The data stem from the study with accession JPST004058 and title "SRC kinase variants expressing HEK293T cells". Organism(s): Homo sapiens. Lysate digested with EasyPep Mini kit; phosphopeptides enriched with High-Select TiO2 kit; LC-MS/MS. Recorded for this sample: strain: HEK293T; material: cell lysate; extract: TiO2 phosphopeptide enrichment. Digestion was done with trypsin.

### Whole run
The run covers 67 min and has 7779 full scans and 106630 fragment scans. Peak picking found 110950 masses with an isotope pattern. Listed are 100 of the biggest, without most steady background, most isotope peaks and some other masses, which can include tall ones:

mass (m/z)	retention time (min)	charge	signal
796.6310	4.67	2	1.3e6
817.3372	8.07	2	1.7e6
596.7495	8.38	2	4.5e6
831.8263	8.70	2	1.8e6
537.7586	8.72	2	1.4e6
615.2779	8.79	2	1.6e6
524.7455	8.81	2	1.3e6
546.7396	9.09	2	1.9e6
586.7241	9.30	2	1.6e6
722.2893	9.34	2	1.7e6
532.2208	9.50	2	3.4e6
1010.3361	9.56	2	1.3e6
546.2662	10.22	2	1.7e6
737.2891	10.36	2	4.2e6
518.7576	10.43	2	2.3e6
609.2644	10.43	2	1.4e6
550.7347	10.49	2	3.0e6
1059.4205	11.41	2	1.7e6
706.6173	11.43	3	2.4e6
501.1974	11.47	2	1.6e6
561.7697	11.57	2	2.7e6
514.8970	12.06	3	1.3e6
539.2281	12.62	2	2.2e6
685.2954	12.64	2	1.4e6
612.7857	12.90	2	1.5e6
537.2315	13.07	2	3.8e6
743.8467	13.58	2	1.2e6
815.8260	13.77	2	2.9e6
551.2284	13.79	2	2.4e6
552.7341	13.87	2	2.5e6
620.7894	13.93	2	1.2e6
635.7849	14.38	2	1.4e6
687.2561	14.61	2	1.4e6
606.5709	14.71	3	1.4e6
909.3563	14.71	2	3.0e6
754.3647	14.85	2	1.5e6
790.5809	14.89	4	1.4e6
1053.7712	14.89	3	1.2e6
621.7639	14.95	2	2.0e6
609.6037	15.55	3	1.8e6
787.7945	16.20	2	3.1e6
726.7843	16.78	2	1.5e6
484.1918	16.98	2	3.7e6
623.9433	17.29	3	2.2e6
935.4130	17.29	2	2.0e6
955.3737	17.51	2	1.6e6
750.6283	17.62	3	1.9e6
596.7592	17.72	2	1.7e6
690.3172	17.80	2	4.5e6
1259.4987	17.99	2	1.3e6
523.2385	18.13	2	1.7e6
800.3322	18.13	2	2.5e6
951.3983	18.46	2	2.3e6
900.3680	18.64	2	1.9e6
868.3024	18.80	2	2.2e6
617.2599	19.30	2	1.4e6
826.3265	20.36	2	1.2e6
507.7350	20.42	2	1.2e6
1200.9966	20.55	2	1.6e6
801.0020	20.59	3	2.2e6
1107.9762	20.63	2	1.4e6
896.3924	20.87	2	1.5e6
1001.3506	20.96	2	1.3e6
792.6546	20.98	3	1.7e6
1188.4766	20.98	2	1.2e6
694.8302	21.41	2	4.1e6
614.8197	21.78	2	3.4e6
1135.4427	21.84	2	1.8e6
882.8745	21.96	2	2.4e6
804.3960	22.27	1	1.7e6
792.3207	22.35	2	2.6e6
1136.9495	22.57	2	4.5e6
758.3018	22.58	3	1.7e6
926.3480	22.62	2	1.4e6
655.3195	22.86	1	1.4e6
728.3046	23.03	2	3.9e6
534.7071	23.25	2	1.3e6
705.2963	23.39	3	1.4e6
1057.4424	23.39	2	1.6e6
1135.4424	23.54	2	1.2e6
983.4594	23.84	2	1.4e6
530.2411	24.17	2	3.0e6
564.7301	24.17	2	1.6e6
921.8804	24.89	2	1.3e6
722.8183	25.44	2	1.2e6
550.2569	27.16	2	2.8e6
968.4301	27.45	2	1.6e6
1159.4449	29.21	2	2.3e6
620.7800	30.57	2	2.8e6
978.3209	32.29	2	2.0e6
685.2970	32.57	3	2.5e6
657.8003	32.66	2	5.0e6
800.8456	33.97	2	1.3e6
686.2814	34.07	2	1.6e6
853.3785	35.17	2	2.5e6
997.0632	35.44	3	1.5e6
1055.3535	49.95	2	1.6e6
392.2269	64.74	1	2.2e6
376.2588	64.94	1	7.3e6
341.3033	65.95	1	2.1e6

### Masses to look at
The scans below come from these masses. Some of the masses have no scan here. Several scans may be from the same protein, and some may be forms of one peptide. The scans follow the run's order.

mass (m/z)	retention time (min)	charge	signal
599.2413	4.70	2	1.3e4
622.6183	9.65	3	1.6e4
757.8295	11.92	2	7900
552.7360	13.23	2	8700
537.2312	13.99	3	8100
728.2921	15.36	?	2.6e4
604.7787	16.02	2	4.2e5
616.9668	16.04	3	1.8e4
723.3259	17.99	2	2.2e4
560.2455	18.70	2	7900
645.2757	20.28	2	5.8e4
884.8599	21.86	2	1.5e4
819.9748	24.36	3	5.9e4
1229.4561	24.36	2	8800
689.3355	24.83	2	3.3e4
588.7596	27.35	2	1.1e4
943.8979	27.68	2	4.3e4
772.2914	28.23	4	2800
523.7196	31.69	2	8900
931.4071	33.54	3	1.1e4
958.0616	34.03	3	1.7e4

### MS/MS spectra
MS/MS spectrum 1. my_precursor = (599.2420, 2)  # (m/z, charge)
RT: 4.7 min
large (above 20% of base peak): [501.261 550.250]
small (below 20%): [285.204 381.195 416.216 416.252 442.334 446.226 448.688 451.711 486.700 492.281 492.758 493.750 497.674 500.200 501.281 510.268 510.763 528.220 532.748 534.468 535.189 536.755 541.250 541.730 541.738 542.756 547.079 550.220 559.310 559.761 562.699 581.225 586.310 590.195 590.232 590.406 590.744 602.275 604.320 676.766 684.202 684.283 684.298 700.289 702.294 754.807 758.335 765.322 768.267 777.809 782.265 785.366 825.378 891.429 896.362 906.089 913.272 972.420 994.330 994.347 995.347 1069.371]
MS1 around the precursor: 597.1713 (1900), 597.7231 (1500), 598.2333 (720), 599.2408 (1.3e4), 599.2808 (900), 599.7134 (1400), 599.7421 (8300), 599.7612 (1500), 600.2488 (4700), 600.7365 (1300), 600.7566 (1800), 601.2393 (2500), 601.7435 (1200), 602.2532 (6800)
Best match: KRSY(+79.97)S(+79.97)PDGK (prob. 70%); alternatively KRS(+79.97)YS(+79.97)PDGK (prob. 15%); alternatively KRS(+79.97)Y(+79.97)SPDGK (prob. 10%)
Peak annotations for the first candidate: 285.204: b2, 416.216: y4, 448.688: b7-H3PO4++, 497.674: b7++, 535.189: y8++, 550.250: precursor-H3PO4++, 590.232: precursor-H2O++, 684.283: b5-H3PO4, 782.265: b5, 896.362: b7-H3PO4, 913.272: y7, 994.347: b7, 1069.371: y8

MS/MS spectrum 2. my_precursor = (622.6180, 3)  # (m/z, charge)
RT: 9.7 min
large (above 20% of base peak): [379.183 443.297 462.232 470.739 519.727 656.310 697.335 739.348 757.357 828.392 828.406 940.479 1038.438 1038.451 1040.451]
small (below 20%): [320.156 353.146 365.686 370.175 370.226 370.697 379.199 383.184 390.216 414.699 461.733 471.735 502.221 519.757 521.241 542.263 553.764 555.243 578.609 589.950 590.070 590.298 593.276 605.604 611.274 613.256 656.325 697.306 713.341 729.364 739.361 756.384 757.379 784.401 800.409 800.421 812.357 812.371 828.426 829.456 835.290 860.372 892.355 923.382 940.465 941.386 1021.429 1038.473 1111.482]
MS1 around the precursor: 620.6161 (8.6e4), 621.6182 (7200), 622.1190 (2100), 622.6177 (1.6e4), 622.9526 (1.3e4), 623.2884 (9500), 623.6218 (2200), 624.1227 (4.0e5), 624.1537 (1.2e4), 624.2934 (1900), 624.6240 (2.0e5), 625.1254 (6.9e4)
Best match: RVNN(+0.98)GNTAPEDS(+79.97)SPAKK (prob. 60%); alternatively RVN(+0.98)NGNTAPEDS(+79.97)SPAKK (prob. 5%); alternatively something unlisted (prob. 35%)
Peak annotations for the first candidate: 370.175: b7-H2O++, 370.226: b3, 379.183: b7++, 414.699: b8++, 443.297: y4, 470.739: y9-H3PO4++, 519.727: y9++, 542.263: b5, 555.243: y10++, 589.950: precursor-H3PO4+++, 656.310: b6, 697.335: y6, 729.364: a7, 739.348: b7-H2O, 757.357: b7, 812.357: y7, 828.392: b8, 860.372: b16++, 923.382: y8-H2O, 940.479: y9-H3PO4, 941.386: y8, 1021.429: y9-NH3, 1038.451: y9

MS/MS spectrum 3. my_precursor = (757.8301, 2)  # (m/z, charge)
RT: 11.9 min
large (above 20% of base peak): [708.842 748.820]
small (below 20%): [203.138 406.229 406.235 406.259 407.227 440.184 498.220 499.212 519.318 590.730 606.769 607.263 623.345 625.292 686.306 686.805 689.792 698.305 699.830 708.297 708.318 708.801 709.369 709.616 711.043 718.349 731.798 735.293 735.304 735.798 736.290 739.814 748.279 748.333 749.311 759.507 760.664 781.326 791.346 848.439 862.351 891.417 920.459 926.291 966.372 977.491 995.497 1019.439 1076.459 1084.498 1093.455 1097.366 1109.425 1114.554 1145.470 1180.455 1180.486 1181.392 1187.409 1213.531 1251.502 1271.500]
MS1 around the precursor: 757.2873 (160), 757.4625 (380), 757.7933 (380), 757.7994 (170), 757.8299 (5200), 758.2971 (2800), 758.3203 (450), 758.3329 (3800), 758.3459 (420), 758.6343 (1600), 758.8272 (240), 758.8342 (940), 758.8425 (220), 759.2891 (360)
Best match: SSQHGGSSTS(+79.97)LASTK (prob. 40%); alternatively SSQHGGSS(+79.97)TSLASTK (prob. 25%); alternatively SSQHGGS(+79.97)STSLASTK (prob. 20%); alternatively SSQHGGSST(+79.97)SLASTK (prob. 10%)
Peak annotations for the first candidate: 406.229: y4, 440.184: b4, 519.318: y5, 590.730: b12++, 606.769: y12++, 686.306: y6, 708.842: precursor-H3PO4++, 748.820: precursor-H2O++, 749.311: precursor-NH3++, 920.459: y10-H3PO4, 977.491: y11-H3PO4, 1109.425: b11, 1114.554: y12-H3PO4, 1180.455: b12

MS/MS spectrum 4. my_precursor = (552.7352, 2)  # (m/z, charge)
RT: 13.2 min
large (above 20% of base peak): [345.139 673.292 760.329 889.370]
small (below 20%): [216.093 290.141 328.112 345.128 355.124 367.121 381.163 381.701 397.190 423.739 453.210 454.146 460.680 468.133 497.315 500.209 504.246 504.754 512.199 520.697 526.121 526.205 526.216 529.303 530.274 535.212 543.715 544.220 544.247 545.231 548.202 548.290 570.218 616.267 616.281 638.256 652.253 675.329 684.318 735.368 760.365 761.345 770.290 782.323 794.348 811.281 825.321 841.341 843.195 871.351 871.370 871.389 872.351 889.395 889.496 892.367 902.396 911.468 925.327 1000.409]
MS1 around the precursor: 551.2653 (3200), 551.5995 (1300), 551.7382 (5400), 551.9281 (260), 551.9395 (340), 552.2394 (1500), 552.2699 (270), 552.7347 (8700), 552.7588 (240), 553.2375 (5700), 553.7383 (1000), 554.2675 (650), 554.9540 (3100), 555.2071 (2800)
Best match: SQESGYYDR (prob. 99%)
Peak annotations: 290.141: y2, 328.112: b3-NH3, 345.139: b3, 453.210: y3, 500.209: y8-H2O++, 544.220: precursor-NH3++, 616.267: y4, 652.253: b6, 673.292: y5, 760.329: y6, 871.351: y7-H2O, 872.351: y7-NH3, 889.370: y7, 1000.409: y8-NH3

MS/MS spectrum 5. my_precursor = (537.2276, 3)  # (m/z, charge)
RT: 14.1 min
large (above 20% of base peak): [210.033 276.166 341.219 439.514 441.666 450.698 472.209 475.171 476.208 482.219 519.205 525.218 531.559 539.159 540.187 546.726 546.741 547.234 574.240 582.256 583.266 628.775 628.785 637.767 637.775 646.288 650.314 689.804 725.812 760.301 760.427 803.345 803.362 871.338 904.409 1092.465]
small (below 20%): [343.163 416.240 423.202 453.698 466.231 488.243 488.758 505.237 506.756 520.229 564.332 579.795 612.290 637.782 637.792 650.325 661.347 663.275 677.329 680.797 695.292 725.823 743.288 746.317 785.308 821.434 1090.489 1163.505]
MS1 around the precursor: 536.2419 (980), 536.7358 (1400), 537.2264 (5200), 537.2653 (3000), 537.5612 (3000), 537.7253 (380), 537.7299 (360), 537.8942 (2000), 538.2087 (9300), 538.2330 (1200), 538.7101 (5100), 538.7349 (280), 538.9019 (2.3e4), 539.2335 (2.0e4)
Best match: C(+57.02)ASQAGMTAY(+79.97)GTRR (prob. 90%)
Peak annotations: 531.559: precursor-NH3+++, 546.741: y9++, 582.256: y10++, 637.775: y11-NH3++, 646.288: y11++, 680.797: y12-H2O++, 689.804: y12++, 803.362: y6, 904.409: y7, 1092.465: y9, 1163.505: y10

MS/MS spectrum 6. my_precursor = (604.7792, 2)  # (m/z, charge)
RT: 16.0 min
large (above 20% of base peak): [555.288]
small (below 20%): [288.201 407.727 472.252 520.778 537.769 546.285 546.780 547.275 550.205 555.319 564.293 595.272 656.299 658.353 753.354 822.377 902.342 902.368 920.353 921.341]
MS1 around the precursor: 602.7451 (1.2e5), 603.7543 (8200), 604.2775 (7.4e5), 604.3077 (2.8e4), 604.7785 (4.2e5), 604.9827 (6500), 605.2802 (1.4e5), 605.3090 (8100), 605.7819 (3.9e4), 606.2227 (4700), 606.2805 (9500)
Best match: no confident match

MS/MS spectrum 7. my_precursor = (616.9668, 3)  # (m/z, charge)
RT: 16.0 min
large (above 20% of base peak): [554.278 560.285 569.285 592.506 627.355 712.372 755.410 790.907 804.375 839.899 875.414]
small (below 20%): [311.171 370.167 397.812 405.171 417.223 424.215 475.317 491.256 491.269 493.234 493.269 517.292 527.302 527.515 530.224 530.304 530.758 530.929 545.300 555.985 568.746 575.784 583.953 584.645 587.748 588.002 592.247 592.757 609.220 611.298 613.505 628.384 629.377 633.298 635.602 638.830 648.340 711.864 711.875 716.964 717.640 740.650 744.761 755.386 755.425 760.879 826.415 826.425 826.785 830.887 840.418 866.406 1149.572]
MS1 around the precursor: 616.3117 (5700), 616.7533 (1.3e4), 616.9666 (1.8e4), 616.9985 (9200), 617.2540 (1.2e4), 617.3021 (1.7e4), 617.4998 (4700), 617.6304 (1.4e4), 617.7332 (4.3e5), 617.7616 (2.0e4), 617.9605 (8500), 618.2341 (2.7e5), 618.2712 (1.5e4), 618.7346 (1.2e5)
Best match: VAASGAQDPEKS(+79.97)PDRLK (prob. 90%)
Peak annotations: 311.171: b4-H2O, 611.298: precursor-NH3+++, 628.384: y5, 711.875: y13-H3PO4++, 755.386: y14-H3PO4++, 790.907: y15-H3PO4++, 804.375: y14++, 826.425: y16-H3PO4++, 830.887: y15-H2O++, 839.899: y15++, 866.406: y16-H2O++, 875.414: y16++, 1149.572: y9

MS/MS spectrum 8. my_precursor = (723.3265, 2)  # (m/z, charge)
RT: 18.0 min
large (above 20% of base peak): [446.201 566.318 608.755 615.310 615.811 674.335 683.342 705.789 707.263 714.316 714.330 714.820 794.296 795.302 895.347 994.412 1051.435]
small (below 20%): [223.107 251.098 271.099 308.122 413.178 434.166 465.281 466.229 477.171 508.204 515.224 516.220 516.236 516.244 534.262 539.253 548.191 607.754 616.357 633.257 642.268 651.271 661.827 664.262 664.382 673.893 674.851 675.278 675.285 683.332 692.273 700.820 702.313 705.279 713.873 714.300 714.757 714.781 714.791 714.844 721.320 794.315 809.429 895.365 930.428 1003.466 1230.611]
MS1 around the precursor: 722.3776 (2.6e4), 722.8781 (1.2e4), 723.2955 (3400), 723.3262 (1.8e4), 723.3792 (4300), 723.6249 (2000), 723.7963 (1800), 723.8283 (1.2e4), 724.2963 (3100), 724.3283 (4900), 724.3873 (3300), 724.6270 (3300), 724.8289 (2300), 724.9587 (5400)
Best match: RTEEGPTLS(+79.97)YGR (prob. 40%); alternatively RTEEGPT(+79.97)LSYGR (prob. 40%); alternatively RTEEGPTLSY(+79.97)GR (prob. 10%)
Peak annotations for the first candidate: 516.244: b4, 607.754: b10++, 674.335: precursor-H3PO4++, 675.285: y5, 714.316: precursor-H2O++, 714.820: precursor-NH3++, 1051.435: b9

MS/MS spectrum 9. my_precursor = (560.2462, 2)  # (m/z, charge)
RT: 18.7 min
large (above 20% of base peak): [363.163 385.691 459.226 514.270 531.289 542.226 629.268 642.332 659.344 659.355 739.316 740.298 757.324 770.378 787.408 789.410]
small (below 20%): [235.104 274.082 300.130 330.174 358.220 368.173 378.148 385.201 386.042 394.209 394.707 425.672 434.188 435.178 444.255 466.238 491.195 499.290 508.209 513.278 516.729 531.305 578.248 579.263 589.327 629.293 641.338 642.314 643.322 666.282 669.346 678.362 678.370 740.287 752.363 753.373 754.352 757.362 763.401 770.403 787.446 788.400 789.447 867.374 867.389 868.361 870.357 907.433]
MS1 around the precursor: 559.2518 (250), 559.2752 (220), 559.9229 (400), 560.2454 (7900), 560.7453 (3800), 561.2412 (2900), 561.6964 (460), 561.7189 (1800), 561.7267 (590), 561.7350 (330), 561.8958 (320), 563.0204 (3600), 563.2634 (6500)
Best match: SFQQSSLS(+79.97)R (prob. 70%); alternatively SFQQSS(+79.97)LSR (prob. 30%)
Peak annotations for the first candidate: 235.104: b2, 330.174: y6-H3PO4++, 363.163: b3, 394.209: y7-H3PO4++, 434.188: y7-H2O++, 444.255: y4-H3PO4, 508.209: y8-NH3++, 516.729: y8++, 531.289: y5-H3PO4, 542.226: y4, 578.248: b5, 629.268: y5, 659.344: y6-H3PO4, 739.316: y6-H2O, 740.298: y6-NH3, 757.324: y6, 787.408: y7-H3PO4, 867.374: y7-H2O, 868.361: y7-NH3

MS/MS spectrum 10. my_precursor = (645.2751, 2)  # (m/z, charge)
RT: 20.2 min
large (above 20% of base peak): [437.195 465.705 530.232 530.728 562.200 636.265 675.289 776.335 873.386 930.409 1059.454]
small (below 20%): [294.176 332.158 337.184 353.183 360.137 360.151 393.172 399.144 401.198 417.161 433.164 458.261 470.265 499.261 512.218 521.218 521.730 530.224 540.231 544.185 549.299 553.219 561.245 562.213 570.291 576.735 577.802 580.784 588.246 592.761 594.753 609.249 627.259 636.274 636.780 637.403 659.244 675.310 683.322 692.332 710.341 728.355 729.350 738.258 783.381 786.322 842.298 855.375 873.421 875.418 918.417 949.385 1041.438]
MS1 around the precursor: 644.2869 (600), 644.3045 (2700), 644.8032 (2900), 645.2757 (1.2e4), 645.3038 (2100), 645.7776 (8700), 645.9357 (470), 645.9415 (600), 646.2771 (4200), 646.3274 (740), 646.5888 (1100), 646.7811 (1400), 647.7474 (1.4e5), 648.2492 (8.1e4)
Best match: TEEGPTLSY(+79.97)GR (prob. 99%)
Peak annotations: 360.137: b3, 399.144: b4-H2O, 417.161: b4, 437.195: y7++, 465.705: y8++, 521.218: y9-H2O++, 530.232: y9++, 544.185: y4-H2O, 562.200: y4, 594.753: y10++, 636.265: precursor-H2O++, 675.289: y5, 710.341: b7-H2O, 728.355: b7, 776.335: y6, 855.375: y7-H2O, 873.386: y7, 930.409: y8, 1041.438: y9-H2O, 1059.454: y9

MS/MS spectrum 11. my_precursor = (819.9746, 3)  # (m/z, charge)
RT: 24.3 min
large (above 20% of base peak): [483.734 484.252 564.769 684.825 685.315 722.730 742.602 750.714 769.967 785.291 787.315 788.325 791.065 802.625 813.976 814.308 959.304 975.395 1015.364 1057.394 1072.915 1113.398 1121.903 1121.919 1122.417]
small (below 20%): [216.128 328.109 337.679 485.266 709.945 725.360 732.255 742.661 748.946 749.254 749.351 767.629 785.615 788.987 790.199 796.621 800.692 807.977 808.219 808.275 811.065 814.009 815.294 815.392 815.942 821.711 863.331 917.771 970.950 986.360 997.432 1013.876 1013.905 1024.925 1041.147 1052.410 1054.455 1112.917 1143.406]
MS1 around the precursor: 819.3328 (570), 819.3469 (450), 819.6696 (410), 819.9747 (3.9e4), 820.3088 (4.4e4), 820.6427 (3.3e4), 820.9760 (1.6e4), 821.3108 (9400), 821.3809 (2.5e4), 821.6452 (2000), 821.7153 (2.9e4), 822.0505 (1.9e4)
Best match: SQESGY(+79.97)Y(+79.97)DRMDYEDDRLR (prob. 85%); alternatively something unlisted (prob. 15%)
Peak annotations: 328.109: b3-NH3, 337.679: y5++, 483.734: y7++, 684.825: y10++, 787.315: precursor-H3PO4+++, 813.976: precursor-H2O+++, 814.308: precursor-NH3+++, 1013.876: y14++, 1057.394: y15++, 1112.917: y16-H2O++, 1113.398: y16-NH3++, 1121.903: y16++

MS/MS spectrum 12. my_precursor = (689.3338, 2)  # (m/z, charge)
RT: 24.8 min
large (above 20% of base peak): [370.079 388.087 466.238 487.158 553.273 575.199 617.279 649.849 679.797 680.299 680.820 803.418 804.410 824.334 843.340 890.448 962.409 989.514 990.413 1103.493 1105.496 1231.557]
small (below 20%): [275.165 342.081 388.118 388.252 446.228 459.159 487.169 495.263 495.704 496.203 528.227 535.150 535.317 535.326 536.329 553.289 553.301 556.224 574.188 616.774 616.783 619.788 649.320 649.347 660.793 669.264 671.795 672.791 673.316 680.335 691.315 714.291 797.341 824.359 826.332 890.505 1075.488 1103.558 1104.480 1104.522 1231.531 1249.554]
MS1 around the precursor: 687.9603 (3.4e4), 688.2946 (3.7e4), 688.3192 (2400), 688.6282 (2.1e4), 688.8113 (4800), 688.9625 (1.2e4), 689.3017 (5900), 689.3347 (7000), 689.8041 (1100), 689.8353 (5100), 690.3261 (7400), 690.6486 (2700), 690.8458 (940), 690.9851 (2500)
Best match: RVQSY(+79.97)EFLQK (prob. 99%)
Peak annotations: 388.252: y3, 495.704: b7++, 496.203: b7++ 13C, 535.326: y4, 680.335: precursor-H2O++, 680.820: precursor-NH3++, 714.291: b5, 843.340: b6, 962.409: a7, 990.413: b7, 1103.493: b8, 1104.480: y8-H2O, 1231.557: b9

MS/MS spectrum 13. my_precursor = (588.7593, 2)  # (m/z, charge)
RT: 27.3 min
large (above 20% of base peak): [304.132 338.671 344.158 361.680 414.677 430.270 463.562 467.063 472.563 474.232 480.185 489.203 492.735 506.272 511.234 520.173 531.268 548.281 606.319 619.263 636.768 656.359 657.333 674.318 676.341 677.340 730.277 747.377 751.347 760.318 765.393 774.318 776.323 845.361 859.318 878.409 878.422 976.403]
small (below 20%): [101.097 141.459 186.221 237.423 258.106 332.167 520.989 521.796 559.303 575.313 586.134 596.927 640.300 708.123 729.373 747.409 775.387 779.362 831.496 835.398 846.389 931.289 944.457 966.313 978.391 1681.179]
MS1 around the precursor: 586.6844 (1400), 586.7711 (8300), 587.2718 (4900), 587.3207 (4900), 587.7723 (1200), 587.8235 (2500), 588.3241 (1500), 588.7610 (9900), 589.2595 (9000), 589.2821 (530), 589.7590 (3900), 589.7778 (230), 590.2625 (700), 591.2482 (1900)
Best match: SLMATS(+79.97)PAYR (prob. 80%); alternatively SLMAT(+79.97)SPAYR (prob. 10%)
Peak annotations for the first candidate: 332.167: b3, 506.272: y4, 676.341: y6-H3PO4, 747.377: y7-H3PO4, 774.318: y6, 845.361: y7, 878.422: y8-H3PO4, 976.403: y8

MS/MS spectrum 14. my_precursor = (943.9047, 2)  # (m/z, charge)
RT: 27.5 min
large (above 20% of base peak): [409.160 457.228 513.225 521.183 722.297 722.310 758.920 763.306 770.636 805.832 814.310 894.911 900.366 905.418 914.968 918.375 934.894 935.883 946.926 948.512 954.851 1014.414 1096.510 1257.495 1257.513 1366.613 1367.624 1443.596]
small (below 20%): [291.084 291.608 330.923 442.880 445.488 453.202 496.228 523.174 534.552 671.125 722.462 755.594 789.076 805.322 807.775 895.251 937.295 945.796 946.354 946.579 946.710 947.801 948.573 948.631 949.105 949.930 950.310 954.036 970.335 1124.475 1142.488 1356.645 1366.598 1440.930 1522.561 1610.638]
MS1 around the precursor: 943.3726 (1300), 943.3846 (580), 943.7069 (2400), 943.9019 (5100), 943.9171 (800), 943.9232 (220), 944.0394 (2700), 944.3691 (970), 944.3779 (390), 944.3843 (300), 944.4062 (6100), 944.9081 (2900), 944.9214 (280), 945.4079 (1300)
Best match: SLDGASVNENHEIY(+79.97)MK (prob. 90%)
Peak annotations: 513.225: b6-H2O, 521.183: y3, 722.297: y11++, 763.306: y5, 805.322: b14++, 894.911: precursor-H3PO4++, 900.366: y6, 934.894: precursor-H2O++, 1014.414: y7, 1124.475: b11, 1257.495: y9, 1366.613: b13, 1367.624: b13 13C, 1443.596: y11

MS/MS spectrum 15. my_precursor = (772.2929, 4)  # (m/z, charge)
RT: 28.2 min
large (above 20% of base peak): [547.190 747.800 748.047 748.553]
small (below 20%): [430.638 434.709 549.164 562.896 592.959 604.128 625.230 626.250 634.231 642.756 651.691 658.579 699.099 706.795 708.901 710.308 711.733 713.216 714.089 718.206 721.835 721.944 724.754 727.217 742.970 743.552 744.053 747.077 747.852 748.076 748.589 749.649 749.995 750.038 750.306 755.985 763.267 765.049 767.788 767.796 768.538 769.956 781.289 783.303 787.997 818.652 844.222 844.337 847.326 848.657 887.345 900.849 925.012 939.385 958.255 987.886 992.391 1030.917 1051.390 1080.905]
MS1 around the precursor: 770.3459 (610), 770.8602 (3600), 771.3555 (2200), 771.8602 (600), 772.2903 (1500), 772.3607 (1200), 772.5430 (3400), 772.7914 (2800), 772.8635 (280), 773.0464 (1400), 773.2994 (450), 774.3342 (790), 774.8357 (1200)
Best match: C(+57.02)RDDSFFGETSHNY(+79.97)HKFDSEY(+79.97)ER (prob. 60%); alternatively C(+57.02)RDDSFFGETS(+79.97)HNYHKFDSEY(+79.97)ER (prob. 15%); alternatively C(+57.02)RDDSFFGET(+79.97)SHNYHKFDSEY(+79.97)ER (prob. 5%); alternatively C(+57.02)RDDSFFGETSHNY(+79.97)HKFDS(+79.97)EYER (prob. 5%); alternatively something unlisted (prob. 15%)
Peak annotations for the first candidate: 430.638: y6-H2O++, 547.190: b4, 634.231: b5, 642.756: b11-H2O++, 747.800: precursor-H3PO4++++, 748.047: precursor-H3PO4++++ 13C, 763.267: y5, 767.788: precursor-H2O++++, 781.289: b6, 847.326: b20+++, 1051.390: y15++

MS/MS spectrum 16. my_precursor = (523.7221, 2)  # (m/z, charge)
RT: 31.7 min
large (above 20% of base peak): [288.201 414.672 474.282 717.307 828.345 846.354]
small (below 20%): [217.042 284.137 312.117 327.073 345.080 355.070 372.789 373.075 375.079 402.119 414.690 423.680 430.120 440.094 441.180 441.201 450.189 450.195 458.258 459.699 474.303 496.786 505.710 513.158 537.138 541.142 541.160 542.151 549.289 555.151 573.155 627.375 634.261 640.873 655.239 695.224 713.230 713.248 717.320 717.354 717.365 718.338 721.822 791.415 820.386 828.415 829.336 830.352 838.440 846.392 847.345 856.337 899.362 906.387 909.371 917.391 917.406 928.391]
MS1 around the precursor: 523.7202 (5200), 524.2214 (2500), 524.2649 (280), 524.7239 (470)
Best match: EAEY(+79.97)WLR (prob. 99%)
Peak annotations: 288.201: y2, 312.117: b3-H2O, 414.672: y5-H2O++, 423.680: y5++, 450.195: y6-H2O++, 474.282: y3, 555.151: b4-H2O, 573.155: b4, 717.307: y4, 828.345: y5-H2O, 829.336: y5-NH3, 846.354: y5, 917.391: y6

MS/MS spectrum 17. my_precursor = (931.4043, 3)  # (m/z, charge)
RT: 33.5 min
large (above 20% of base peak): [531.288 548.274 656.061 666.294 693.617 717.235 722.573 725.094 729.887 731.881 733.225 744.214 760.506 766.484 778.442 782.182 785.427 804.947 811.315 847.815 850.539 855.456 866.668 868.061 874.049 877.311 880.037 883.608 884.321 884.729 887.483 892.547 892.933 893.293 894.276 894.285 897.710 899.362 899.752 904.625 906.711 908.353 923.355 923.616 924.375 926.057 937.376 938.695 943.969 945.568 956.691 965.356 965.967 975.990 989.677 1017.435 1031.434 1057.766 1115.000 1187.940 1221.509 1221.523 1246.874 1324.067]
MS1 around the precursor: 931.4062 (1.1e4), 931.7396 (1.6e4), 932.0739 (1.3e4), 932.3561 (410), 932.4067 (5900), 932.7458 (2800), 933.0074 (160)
Best match: GPSLNPVLDYDHGSRSQES(+79.97)GYYDR (prob. 20%); alternatively GPSLNPVLDYDHGSRSQESGY(+79.97)YDR (prob. 15%); alternatively GPSLNPVLDYDHGSRSQESGYY(+79.97)DR (prob. 10%); alternatively something unlisted (prob. 55%)
Peak annotations for the first candidate: 548.274: b6-H2O, 778.442: b8, 811.315: y13++

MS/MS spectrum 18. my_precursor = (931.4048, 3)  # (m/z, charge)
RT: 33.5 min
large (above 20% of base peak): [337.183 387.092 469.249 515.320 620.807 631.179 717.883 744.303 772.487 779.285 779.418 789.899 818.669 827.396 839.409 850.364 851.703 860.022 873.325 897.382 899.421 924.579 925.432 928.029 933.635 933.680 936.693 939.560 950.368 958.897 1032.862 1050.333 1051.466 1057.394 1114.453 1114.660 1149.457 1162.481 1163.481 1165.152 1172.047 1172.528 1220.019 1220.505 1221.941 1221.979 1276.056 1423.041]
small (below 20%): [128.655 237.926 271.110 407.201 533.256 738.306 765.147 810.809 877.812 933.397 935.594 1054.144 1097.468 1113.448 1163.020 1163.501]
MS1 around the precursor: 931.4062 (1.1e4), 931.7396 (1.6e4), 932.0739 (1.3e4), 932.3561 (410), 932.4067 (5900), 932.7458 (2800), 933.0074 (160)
Best match: GPSLNPVLDY(+79.97)DHGSRSQESGYYDR (prob. 25%); alternatively GPSLNPVLDYDHGSRSQESGYY(+79.97)DR (prob. 15%); alternatively GPSLNPVLDYDHGSRSQESGY(+79.97)YDR (prob. 10%); alternatively GPSLNPVLDYDHGSRSQES(+79.97)GYYDR (prob. 5%); alternatively something unlisted (prob. 45%)
Peak annotations for the first candidate: 337.183: b4-H2O, 469.249: b5, 950.368: y15++, 1051.466: b19-H2O++, 1162.481: y19++, 1276.056: y21++

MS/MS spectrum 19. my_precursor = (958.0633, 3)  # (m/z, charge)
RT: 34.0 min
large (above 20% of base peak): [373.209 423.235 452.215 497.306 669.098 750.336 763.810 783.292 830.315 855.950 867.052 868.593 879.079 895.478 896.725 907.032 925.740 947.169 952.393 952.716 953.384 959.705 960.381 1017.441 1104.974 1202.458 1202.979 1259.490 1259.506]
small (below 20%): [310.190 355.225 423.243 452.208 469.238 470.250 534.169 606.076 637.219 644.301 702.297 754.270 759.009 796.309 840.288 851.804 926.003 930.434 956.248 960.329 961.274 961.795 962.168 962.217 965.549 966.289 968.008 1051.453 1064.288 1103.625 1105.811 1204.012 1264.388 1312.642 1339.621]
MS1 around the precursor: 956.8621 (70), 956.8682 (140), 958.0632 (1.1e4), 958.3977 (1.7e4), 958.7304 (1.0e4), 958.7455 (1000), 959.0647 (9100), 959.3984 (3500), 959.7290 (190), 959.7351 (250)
Best match: GPSLNPVLDY(+79.97)DHGSRSQESGY(+79.97)YDR (prob. 15%); alternatively GPSLNPVLDY(+79.97)DHGSRSQESGYY(+79.97)DR (prob. 10%); alternatively GPSLNPVLDYDHGSRS(+79.97)QESGY(+79.97)YDR (prob. 10%); alternatively GPSLNPVLDYDHGSRS(+79.97)QESGYY(+79.97)DR (prob. 5%); alternatively something unlisted (prob. 60%)
Peak annotations for the first candidate: 452.215: b5-NH3, 469.238: b5, 840.288: y6, 952.393: precursor-NH3+++, 1051.453: b19-H2O++, 1202.458: y19++, 1259.490: y20++

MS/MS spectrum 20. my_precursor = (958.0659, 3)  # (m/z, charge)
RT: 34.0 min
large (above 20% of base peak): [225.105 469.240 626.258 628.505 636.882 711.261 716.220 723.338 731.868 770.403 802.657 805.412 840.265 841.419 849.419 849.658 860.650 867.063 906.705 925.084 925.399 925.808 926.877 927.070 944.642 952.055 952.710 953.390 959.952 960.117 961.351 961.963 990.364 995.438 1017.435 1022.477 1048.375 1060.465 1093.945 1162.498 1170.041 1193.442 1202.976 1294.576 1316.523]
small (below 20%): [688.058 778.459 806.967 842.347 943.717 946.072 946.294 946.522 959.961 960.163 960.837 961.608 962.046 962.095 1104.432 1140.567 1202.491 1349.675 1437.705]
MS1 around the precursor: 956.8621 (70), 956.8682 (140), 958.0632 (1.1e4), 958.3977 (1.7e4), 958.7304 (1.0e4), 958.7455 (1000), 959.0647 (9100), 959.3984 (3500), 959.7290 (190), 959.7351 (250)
Best match: GPSLNPVLDY(+79.97)DHGSRSQESGYY(+79.97)DR (prob. 30%); alternatively GPSLNPVLDY(+79.97)DHGSRSQESGY(+79.97)YDR (prob. 20%); alternatively something unlisted (prob. 50%)
Peak annotations for the first candidate: 469.240: b5, 778.459: b8, 925.399: precursor-H3PO4+++, 952.055: precursor-H2O+++, 990.364: y15++, 1060.465: b19++, 1104.432: y17++, 1193.442: y19-H2O++, 1202.491: y19++

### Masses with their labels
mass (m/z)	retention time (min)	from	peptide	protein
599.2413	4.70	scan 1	KRSY(+79.97)S(+79.97)PDGK (site uncertain)	MATR3
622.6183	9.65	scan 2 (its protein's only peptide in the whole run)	RVNN(+0.98)GNTAPEDS(+79.97)SPAKK (uncertain)	PARP2, if the peptide is right (rests on one peptide)
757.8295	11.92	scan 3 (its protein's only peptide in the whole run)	SSQHGGSSTS(+79.97)LASTK (site uncertain)	DCLK1 (rests on one peptide)
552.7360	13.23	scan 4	SQESGYYDR	MATR3
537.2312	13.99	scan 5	C(+57.02)ASQAGMTAY(+79.97)GTRR	CNN3
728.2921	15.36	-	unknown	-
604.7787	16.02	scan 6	unknown	-
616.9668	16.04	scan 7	VAASGAQDPEKS(+79.97)PDRLK	CSPP1
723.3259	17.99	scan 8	RTEEGPTLS(+79.97)YGR (site uncertain)	MATR3
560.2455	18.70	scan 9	SFQQSSLS(+79.97)R (site uncertain)	MATR3
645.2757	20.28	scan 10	TEEGPTLSY(+79.97)GR	MATR3
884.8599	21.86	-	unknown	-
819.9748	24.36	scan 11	SQESGY(+79.97)Y(+79.97)DRMDYEDDRLR	MATR3
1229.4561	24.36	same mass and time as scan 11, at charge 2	SQESGY(+79.97)Y(+79.97)DRMDYEDDRLR	MATR3
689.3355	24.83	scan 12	RVQSY(+79.97)EFLQK	POLR3E
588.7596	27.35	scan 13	SLMATS(+79.97)PAYR (site uncertain)	ZNF608
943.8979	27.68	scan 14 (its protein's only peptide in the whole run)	SLDGASVNENHEIY(+79.97)MK	EPB41L3 (or a close relative) (rests on one peptide)
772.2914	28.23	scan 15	C(+57.02)RDDSFFGETSHNY(+79.97)HKFDSEY(+79.97)ER (site uncertain)	MATR3
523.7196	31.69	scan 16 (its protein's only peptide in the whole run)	EAEY(+79.97)WLR	PI4K2B (rests on one peptide)
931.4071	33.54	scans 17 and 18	GPSLNPVLDY(+79.97)DHGSRSQESGYYDR (only a guess)	MATR3, if the peptide is right
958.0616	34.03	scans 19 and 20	GPSLNPVLDY(+79.97)DHGSRSQESGYY(+79.97)DR (only a guess)	MATR3, if the peptide is right

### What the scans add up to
- Scans 1, 4, 8, 9, 10, 11 and 15: 7 peptides of Matrin-3 (MATR3, P43243). These scans cover residues 4-12, 149-160, 208-225, 230-252 and 594-602 of its 847 residues. Scans 17, 18, 19 and 20 may belong here too.